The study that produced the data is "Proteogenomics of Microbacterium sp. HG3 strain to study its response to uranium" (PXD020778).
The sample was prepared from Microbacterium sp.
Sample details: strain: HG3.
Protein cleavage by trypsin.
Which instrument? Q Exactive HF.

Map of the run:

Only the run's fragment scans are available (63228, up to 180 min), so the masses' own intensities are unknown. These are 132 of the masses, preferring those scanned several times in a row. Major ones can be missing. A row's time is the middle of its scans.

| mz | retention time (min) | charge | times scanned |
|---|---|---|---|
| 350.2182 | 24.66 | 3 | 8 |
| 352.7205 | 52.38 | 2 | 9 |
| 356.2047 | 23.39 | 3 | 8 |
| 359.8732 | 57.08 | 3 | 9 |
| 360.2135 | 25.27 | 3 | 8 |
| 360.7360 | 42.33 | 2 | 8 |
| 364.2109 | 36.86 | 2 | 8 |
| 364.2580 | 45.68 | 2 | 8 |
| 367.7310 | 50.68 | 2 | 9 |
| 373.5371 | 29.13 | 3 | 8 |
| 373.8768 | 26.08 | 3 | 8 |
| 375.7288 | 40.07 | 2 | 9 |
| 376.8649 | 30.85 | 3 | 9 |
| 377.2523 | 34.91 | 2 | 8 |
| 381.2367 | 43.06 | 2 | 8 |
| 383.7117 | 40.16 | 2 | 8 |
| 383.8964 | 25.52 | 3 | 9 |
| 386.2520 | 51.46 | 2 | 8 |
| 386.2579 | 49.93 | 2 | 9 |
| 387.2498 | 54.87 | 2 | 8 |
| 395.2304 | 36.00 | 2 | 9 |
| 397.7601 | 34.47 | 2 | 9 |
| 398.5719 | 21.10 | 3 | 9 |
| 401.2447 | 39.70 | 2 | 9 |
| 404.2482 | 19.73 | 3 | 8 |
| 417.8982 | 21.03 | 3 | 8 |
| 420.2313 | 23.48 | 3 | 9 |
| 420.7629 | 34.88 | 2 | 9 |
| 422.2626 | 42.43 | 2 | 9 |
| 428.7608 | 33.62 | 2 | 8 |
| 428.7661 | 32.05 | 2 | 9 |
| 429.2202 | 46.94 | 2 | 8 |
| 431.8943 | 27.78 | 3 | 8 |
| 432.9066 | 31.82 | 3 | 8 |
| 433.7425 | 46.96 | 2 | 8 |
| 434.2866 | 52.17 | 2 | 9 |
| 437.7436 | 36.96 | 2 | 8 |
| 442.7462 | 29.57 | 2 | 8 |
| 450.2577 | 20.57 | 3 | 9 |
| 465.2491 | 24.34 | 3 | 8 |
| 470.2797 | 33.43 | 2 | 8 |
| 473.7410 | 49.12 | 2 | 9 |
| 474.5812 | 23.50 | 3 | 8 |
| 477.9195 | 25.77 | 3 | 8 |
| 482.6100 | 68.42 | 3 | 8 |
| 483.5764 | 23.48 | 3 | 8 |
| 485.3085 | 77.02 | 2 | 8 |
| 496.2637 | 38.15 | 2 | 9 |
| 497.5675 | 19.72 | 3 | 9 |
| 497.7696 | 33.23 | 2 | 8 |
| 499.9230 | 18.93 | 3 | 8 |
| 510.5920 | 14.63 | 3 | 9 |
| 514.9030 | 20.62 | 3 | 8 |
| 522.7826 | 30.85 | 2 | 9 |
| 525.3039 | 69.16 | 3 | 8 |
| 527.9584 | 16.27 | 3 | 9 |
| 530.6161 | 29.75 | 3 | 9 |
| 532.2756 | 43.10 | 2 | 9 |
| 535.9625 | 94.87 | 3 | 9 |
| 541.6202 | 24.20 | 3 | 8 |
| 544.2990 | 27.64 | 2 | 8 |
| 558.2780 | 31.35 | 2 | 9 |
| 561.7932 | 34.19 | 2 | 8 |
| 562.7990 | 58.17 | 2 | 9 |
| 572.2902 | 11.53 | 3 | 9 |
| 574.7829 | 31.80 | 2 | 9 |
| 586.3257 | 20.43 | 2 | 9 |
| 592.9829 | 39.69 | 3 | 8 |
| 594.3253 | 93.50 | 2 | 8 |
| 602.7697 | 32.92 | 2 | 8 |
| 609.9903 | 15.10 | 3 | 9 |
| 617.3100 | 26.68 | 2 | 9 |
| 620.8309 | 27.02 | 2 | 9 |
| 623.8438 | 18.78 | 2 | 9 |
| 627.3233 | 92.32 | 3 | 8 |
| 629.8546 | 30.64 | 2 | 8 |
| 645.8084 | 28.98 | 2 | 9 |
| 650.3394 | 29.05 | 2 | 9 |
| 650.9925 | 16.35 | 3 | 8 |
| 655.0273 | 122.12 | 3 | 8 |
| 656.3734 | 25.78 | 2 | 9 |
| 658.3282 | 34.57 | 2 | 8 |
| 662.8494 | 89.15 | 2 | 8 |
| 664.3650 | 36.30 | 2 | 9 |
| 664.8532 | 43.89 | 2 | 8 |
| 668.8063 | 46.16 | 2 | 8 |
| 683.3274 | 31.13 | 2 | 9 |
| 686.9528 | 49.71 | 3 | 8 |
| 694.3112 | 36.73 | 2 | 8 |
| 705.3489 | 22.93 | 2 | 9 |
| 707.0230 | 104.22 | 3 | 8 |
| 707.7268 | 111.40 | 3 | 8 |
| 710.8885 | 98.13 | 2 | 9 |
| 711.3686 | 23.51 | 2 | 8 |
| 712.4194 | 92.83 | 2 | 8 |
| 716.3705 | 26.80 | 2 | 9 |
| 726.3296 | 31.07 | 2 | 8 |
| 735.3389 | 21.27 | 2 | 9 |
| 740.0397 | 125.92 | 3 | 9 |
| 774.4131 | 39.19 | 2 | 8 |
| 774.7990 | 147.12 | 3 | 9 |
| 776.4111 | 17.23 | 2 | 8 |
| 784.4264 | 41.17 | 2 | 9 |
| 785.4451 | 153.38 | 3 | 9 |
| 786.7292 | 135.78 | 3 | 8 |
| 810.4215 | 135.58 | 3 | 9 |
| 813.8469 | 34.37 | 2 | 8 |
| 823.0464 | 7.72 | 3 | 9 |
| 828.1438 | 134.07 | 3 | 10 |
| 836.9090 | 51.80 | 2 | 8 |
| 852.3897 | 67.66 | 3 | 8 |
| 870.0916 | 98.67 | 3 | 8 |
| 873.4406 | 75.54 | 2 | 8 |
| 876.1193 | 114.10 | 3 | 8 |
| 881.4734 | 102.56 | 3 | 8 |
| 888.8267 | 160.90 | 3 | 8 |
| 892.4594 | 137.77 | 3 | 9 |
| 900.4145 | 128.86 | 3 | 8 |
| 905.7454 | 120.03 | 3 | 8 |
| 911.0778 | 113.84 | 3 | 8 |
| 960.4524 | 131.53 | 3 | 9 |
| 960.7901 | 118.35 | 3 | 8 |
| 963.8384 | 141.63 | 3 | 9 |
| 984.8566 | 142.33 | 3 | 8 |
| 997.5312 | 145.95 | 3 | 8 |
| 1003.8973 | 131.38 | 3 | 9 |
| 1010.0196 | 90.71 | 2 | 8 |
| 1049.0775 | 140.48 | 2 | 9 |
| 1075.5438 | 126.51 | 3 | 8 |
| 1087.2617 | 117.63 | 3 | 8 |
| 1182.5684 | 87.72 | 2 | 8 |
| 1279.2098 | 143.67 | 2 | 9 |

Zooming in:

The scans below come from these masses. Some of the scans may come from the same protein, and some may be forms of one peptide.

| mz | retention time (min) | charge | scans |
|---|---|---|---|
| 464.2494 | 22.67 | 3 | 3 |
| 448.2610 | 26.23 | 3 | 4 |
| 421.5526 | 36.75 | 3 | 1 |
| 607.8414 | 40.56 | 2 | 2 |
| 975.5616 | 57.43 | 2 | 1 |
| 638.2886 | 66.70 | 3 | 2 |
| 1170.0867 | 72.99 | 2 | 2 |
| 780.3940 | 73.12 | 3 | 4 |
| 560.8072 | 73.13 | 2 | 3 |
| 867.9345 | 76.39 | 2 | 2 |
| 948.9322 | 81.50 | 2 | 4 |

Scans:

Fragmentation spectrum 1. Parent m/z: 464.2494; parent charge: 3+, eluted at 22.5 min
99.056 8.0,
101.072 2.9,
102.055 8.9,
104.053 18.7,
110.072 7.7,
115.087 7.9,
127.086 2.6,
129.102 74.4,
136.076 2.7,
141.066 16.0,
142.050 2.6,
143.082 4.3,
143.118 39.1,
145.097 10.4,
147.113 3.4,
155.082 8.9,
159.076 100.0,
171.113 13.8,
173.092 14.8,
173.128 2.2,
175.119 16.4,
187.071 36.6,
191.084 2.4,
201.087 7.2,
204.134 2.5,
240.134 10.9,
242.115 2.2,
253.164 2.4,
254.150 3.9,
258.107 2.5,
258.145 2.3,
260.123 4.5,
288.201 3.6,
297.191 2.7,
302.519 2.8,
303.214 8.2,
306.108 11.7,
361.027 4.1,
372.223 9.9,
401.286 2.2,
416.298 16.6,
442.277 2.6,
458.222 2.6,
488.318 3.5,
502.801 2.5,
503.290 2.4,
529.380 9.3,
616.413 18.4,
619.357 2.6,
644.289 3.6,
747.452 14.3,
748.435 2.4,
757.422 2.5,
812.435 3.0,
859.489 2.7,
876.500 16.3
Suggested sequence: DAAEKEMSLIRK (confidence 0.99)
Source protein: DNA-directed RNA polymerase subunit beta' (rpoC, A0AAJ5VCT3, Microbacterium maritypicum)
Annotated peaks: {"immonium E": 102.055, "immonium M": 104.053, "internal AA-CO": 115.087, "y(1)-H2O": 129.102, "internal AA": 143.082, "y(1)": 147.113, "a(2)": 159.076, "internal AE-CO": 173.092, "b(2)": 187.071, "internal AE": 201.087, "internal EK-H2O": 240.134, "b(3)": 258.107, "internal EK": 258.145, "y(2)": 303.214, "y(3)": 416.298, "internal AEKE": 458.222, "y(8) 2+": 502.801, "y(4)": 529.380, "y(5)": 616.413, "b(6)": 644.289, "y(6)": 747.452, "y(7)": 876.500}

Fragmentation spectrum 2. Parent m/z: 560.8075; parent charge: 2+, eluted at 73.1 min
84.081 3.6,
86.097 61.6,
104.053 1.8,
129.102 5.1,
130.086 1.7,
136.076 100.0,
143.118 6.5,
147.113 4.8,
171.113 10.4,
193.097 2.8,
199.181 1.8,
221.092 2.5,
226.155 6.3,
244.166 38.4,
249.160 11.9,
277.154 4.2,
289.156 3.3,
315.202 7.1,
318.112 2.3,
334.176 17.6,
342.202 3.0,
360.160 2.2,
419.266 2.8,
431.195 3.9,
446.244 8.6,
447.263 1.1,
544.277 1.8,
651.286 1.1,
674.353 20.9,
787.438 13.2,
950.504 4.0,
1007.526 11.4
Suggested sequence: LGYLLDMAPK (confidence 0.99)
Source protein: DNA-directed RNA polymerase subunit beta' (rpoC, A0AAJ5VCT3, Microbacterium maritypicum)
Annotated peaks: {"immonium K-NH3": 84.081, "immonium L/I": 86.097, "immonium M": 104.053, "y(1)-H2O": 129.102, "y(1)-NH3": 130.086, "immonium Y": 136.076, "a(2)": 143.118, "y(1)": 147.113, "b(2)": 171.113, "internal GY-CO": 193.097, "internal GY": 221.092, "y(2)-H2O": 226.155, "y(2)": 244.166, "internal YL-CO": 249.160, "internal YL": 277.154, "y(3)": 315.202, "internal DMA": 318.112, "b(3)": 334.176, "internal LLD": 342.202, "internal LDM": 360.160, "a(4)": 419.266, "internal LDMA": 431.195, "y(4)": 446.244, "b(4)": 447.263, "y(6)": 674.353, "y(7)": 787.438, "y(8)": 950.504, "y(9)": 1007.526}

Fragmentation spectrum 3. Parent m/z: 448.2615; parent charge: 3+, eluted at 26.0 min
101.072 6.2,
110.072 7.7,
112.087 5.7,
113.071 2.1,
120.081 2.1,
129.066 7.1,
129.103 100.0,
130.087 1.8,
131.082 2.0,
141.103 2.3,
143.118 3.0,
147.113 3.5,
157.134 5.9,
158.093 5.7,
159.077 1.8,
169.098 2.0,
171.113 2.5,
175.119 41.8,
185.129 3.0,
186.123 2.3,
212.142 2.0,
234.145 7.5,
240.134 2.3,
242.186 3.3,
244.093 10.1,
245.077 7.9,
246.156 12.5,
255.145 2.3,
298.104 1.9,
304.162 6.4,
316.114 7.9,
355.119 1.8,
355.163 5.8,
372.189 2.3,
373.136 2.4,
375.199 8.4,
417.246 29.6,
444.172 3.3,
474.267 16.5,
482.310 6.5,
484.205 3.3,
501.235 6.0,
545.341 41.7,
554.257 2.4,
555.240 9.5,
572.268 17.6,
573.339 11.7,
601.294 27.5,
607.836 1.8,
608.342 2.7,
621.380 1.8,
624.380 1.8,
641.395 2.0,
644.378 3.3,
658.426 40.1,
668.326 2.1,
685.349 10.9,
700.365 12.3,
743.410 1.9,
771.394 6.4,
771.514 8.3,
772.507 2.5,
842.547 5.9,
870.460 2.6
Suggested sequence: KGADEAILKLER (confidence 0.99)
Source protein: DNA-directed RNA polymerase subunit beta' (rpoC, A0AAJ5VCT3, Microbacterium maritypicum)
Annotated peaks: {"internal GA-CO": 101.072, "immonium R-NH3": 112.087, "b(3)-H2O 2+": 120.081, "internal GA": 129.066, "internal AI-CO": 157.134, "y(1)-NH3": 158.093, "b(2)-NH3": 169.098, "y(1)": 175.119, "internal AI": 185.129, "b(2)": 186.123, "b(3)-NH3": 240.134, "internal LK": 242.186, "internal GAD": 244.093, "internal DE": 245.077, "internal ADE-H2O": 298.104, "y(2)": 304.162, "internal ADE": 316.114, "b(4)-NH3": 355.163, "b(4)": 372.189, "internal GADE": 373.136, "y(3)": 417.246, "b(5)-NH3": 484.205, "b(5)": 501.235, "y(4)": 545.341, "b(6)-H2O": 554.257, "b(6)-NH3": 555.240, "b(6)": 572.268, "y(11) 2+": 607.836, "y(11) 2+ 13C": 608.342, "y(5)-NH3": 641.395, "y(5)": 658.426, "b(7)-NH3": 668.326, "b(7)": 685.349, "y(6)": 771.514, "y(7)": 842.547}
Looks chimeric with: RLESDVAVVEAR, charge 3, m/z 448.58; its peaks: y(2) 246.156, y(3) 375.199, y(4) 474.267, y(5) 573.339, b(5) 601.294, y(6) 644.378, b(6) 700.365

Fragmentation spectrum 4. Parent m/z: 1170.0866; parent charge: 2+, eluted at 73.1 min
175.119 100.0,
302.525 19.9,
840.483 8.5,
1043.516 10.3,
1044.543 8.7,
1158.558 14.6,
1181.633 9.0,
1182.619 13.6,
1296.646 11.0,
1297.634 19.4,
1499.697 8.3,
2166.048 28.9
Suggested sequence: TLEVGALRPEDDVFHELQDR (confidence 0.60)
Source protein: DNA-directed RNA polymerase subunit beta' (rpoC, A0AAJ5VCT3, Microbacterium maritypicum), if the peptide is right
Annotated peaks: {"y(1)": 175.119, "b(8)": 840.483, "y(8)": 1043.516, "y(9)": 1158.558, "b(11)": 1181.633, "b(12)": 1296.646, "y(12)": 1499.697}

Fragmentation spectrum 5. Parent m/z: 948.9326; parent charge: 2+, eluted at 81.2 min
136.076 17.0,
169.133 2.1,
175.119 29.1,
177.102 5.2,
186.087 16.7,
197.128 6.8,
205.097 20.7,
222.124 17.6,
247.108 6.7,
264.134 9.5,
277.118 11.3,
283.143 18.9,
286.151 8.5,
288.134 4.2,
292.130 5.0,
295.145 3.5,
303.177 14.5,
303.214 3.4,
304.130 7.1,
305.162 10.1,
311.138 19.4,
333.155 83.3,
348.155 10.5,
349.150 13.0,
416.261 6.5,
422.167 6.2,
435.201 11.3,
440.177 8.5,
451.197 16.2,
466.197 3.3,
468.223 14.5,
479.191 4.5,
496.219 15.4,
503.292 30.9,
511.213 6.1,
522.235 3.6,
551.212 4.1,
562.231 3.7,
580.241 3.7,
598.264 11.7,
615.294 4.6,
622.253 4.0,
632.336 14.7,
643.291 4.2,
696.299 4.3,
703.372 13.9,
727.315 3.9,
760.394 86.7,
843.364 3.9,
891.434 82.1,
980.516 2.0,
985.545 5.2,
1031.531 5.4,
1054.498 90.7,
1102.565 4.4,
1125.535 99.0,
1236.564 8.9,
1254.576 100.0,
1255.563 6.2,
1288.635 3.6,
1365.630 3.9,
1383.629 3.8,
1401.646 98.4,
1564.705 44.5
Suggested sequence: FGQYFEAYMGAESIQR (confidence 0.99)
Source protein: DNA-directed RNA polymerase subunit beta' (rpoC, A0AAJ5VCT3, Microbacterium maritypicum)
Annotated peaks: {"immonium Y": 136.076, "y(1)": 175.119, "a(2)": 177.102, "internal GQ": 186.087, "b(2)": 205.097, "internal QY-CO": 264.134, "internal FE": 277.118, "internal YF-CO": 283.143, "y(2)-NH3": 286.151, "internal QY": 292.130, "y(2)": 303.177, "a(3)": 305.162, "internal YF": 311.138, "b(3)": 333.155, "internal FEA": 348.155, "internal GQY": 349.150, "y(3)": 416.261, "a(4)": 468.223, "b(4)-NH3": 479.191, "b(4)": 496.219, "y(4)": 503.292, "a(5)": 615.294, "y(5)": 632.336, "b(5)": 643.291, "y(6)": 703.372, "y(7)": 760.394, "b(7)": 843.364, "y(8)": 891.434, "y(9)": 1054.498, "y(10)": 1125.535, "y(11)-H2O": 1236.564, "y(11)": 1254.576, "y(12)-H2O": 1383.629, "y(12)": 1401.646, "y(13)": 1564.705}

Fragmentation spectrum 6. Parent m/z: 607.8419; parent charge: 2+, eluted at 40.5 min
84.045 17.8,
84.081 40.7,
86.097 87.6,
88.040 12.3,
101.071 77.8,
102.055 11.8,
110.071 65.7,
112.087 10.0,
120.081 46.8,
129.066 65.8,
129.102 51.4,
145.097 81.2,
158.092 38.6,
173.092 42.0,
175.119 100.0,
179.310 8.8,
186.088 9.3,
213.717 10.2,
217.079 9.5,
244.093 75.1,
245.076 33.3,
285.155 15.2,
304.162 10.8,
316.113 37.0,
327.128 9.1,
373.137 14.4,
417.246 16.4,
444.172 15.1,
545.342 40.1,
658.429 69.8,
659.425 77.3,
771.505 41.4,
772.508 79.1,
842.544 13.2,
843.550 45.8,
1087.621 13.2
Compared with scan 3, this peptide measures about 128.09 Da lighter. Recurring here: that scan's y(1), y(2), y(3), y(4), y(5), y(6) and y(7). Shifted by that mass: that scan's b(4) to 244.093 (b(3) here), b(5) to 373.137 (b(4) here), b(6) to 444.172 (b(5) here).
Suggested sequence: GADEAILKLER (confidence 0.99)
Source protein: DNA-directed RNA polymerase subunit beta' (rpoC, A0AAJ5VCT3, Microbacterium maritypicum)
Annotated peaks: {"immonium E-H2O": 84.045, "immonium K-NH3": 84.081, "immonium L/I": 86.097, "immonium D": 88.040, "a(2)": 101.071, "immonium E": 102.055, "immonium R-NH3": 112.087, "b(2)": 129.066, "y(1)-NH3": 158.092, "y(1)": 175.119, "b(3)": 244.093, "internal DE": 245.076, "y(2)": 304.162, "internal ADE": 316.113, "b(4)": 373.137, "y(3)": 417.246, "b(5)": 444.172, "y(4)": 545.342, "y(5)": 658.429, "y(6)": 771.505, "y(7)": 842.544}

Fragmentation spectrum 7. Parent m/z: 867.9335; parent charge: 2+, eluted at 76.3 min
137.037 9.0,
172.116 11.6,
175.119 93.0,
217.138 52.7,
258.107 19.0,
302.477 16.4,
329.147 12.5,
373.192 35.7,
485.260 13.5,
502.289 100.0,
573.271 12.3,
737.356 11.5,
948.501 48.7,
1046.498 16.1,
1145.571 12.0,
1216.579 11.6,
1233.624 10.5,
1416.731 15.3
Suggested sequence: MLQEAVDALFDNGRR (confidence 0.90)
Source protein: DNA-directed RNA polymerase subunit beta' (rpoC, A0AAJ5VCT3, Microbacterium maritypicum)
Annotated peaks: {"y(1)": 175.119, "a(2)": 217.138, "internal QE": 258.107, "internal QEA": 329.147, "b(3)": 373.192, "y(4)-NH3": 485.260, "y(4)": 502.289, "b(5)": 573.271, "y(13)-NH3 2+": 737.356, "y(8)": 948.501, "y(9)-NH3": 1046.498, "y(10)-NH3": 1145.571, "y(11)": 1233.624}

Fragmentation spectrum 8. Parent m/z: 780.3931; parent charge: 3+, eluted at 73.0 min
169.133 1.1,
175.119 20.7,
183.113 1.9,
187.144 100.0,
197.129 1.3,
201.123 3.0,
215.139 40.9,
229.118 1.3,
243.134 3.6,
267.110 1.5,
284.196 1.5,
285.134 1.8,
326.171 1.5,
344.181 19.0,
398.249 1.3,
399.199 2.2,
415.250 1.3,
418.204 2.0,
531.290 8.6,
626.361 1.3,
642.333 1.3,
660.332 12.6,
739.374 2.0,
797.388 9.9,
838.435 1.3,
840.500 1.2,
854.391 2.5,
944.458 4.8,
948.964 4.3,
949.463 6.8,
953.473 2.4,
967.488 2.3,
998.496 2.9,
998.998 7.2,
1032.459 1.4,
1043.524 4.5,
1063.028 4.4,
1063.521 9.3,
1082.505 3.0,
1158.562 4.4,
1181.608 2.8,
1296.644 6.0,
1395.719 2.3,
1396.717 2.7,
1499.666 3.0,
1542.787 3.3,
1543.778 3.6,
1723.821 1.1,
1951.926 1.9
Suggested sequence: TLEVGALRPEDDVFHELQDR (confidence 0.99)
Source protein: DNA-directed RNA polymerase subunit beta' (rpoC, A0AAJ5VCT3, Microbacterium maritypicum)
Annotated peaks: {"y(1)": 175.119, "a(2)": 187.144, "b(2)-H2O": 197.129, "internal EV-CO": 201.123, "b(2)": 215.139, "internal EV": 229.118, "internal LE": 243.134, "internal HE": 267.110, "internal FH": 285.134, "b(3)-H2O": 326.171, "b(3)": 344.181, "internal GALR": 398.249, "y(6) 2+": 399.199, "y(3)": 418.204, "y(4)": 531.290, "y(5)": 660.332, "y(6)": 797.388, "b(8)": 840.500, "y(7)": 944.458, "y(16) 2+": 948.964, "y(16) 2+ 13C": 949.463, "y(17) 2+": 998.496, "y(8)": 1043.524, "y(18) 2+": 1063.028, "y(18) 2+ 13C": 1063.521, "y(9)": 1158.562, "b(11)": 1181.608, "b(12)": 1296.644, "b(13)": 1395.719, "b(13) 13C": 1396.717, "y(12)": 1499.666, "b(14)": 1542.787, "b(14) 13C": 1543.778}

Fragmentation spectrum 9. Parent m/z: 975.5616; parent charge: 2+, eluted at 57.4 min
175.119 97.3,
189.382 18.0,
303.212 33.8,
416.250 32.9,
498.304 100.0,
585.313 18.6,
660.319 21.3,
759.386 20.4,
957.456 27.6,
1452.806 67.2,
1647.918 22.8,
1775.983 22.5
Suggested sequence: RLIDLGAPEIIVNNEKR (confidence 0.60)
Source protein: DNA-directed RNA polymerase subunit beta' (rpoC, A0AAJ5VCT3, Microbacterium maritypicum), if the peptide is right
Annotated peaks: {"y(1)": 175.119, "y(2)": 303.212, "b(4)": 498.304, "y(13)": 1452.806, "b(15)": 1647.918, "b(16)": 1775.983}

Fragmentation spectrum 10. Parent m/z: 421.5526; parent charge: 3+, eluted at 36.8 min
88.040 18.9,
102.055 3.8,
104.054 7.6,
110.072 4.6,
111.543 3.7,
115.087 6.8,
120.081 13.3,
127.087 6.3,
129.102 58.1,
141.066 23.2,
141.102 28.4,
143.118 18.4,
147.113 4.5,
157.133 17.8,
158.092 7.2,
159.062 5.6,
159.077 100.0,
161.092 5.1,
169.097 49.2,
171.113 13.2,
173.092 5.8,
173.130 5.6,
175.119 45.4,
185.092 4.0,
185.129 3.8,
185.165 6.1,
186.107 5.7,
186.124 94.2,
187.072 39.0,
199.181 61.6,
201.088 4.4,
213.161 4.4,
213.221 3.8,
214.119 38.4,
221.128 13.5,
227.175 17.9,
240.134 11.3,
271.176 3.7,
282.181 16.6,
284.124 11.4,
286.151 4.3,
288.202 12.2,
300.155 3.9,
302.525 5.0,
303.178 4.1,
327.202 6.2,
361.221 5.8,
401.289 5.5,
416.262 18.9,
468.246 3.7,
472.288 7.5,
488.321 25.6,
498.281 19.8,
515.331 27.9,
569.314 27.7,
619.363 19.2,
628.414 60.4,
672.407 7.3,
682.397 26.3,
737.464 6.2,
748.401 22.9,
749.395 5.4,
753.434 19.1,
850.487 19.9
Relative to scan 1, this peptide measures about 128.09 Da lighter. Recurring here: that scan's b(2). Moved by the same mass: scan 1's y(2) to 175.119 (y(1) here), y(3) to 288.202 (y(2) here), y(4) to 401.289 (y(3) here), y(5) to 488.321 (y(4) here), y(6) to 619.363 (y(5) here).
Suggested sequence: DAAEKEMSLIR (confidence 0.99)
Source protein: DNA-directed RNA polymerase subunit beta' (rpoC, A0AAJ5VCT3, Microbacterium maritypicum)
Annotated peaks: {"a(1)": 88.040, "immonium E": 102.055, "immonium M": 104.054, "y(1)-NH3": 158.092, "a(2)": 159.077, "y(1)": 175.119, "b(2)": 187.072, "y(2)-NH3": 271.176, "y(2)": 288.202, "y(3)": 401.289, "y(4)": 488.321, "y(5)": 619.363, "y(6)": 748.401}
Looks chimeric with: LLADPALAHVSR, charge 3, m/z 421.58; its peaks: b(2) 227.175, y(3) 361.221, y(4) 498.281, y(5) 569.314, y(6) 682.397, y(7) 753.434, y(8) 850.487

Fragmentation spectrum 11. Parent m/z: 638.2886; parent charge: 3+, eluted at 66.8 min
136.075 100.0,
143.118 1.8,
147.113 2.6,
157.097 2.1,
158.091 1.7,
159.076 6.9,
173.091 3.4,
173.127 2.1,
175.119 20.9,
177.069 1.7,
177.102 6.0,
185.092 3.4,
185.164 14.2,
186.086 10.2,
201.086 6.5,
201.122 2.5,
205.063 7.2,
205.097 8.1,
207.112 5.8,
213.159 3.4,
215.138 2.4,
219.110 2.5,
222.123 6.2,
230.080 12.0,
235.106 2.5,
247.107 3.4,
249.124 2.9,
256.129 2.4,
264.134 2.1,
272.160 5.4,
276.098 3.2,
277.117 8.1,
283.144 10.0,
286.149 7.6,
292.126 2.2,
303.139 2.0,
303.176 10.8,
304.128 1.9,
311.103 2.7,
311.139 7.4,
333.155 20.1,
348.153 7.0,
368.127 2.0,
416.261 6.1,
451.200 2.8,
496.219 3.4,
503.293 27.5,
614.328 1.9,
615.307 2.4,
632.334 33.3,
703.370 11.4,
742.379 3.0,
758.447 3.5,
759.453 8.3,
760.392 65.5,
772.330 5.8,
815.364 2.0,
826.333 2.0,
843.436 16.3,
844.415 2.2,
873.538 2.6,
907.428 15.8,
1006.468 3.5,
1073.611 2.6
Relative to scan 5, this peptide measures about 15.99 Da heavier. Recurring here: scan 5's b(4), y(1), y(2), y(3), y(4), y(5), y(6) and y(7). Moved by the same mass: scan 5's y(8) to 907.428.
Suggested sequence: FGQYFEAYM(ox)GAESIQR (confidence 0.99)
Source protein: DNA-directed RNA polymerase subunit beta' (rpoC, A0AAJ5VCT3, Microbacterium maritypicum)
Annotated peaks: {"immonium Y": 136.075, "y(1)-NH3": 158.091, "internal EA-CO": 173.091, "internal SI-CO": 173.127, "y(1)": 175.119, "internal M(ox)G-CO": 177.069, "a(2)": 177.102, "internal GQ": 186.086, "internal EA": 201.086, "internal SI": 201.122, "internal M(ox)G": 205.063, "b(2)": 205.097, "internal AY-CO": 207.112, "internal AY": 235.106, "internal FE-CO": 249.124, "internal QY-CO": 264.134, "internal M(ox)GA": 276.098, "internal FE": 277.117, "internal YF-CO": 283.144, "y(2)-NH3": 286.149, "internal QY": 292.126, "y(2)": 303.176, "internal YM(ox)": 311.103, "internal YF": 311.139, "b(3)": 333.155, "internal FEA": 348.153, "internal YM(ox)G": 368.127, "y(3)": 416.261, "b(4)": 496.219, "y(4)": 503.293, "y(5)-H2O": 614.328, "y(5)-NH3": 615.307, "y(5)": 632.334, "y(6)": 703.370, "y(7)-H2O": 742.379, "y(7)": 760.392, "b(6)": 772.330, "b(7)-NH3": 826.333, "y(8)": 907.428}

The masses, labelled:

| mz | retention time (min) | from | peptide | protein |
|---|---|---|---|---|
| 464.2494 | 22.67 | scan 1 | DAAEKEMSLIRK | rpoC |
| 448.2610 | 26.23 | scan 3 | KGADEAILKLER | rpoC |
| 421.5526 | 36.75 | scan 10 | DAAEKEMSLIR | rpoC |
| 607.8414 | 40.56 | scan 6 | GADEAILKLER | rpoC |
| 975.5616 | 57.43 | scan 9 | RLIDLGAPEIIVNNEKR (uncertain) | rpoC, if the peptide is right |
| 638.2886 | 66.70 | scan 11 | FGQYFEAYM(ox)GAESIQR | rpoC |
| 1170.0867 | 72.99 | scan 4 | TLEVGALRPEDDVFHELQDR (uncertain) | rpoC, if the peptide is right |
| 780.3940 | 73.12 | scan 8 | TLEVGALRPEDDVFHELQDR | rpoC |
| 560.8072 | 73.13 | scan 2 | LGYLLDMAPK | rpoC |
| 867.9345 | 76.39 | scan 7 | MLQEAVDALFDNGRR | rpoC |
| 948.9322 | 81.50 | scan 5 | FGQYFEAYMGAESIQR | rpoC |

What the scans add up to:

- Scans 1, 2, 3, 5, 6, 7, 8, 10 and 11: 8 peptides of DNA-directed RNA polymerase subunit beta' (rpoC, A0AAJ5VCT3, Microbacterium maritypicum). These scans cover residues 114-123, 199-221, 228-263 and 373-387 of its 1291 residues. Scans 4 and 9 may belong here too.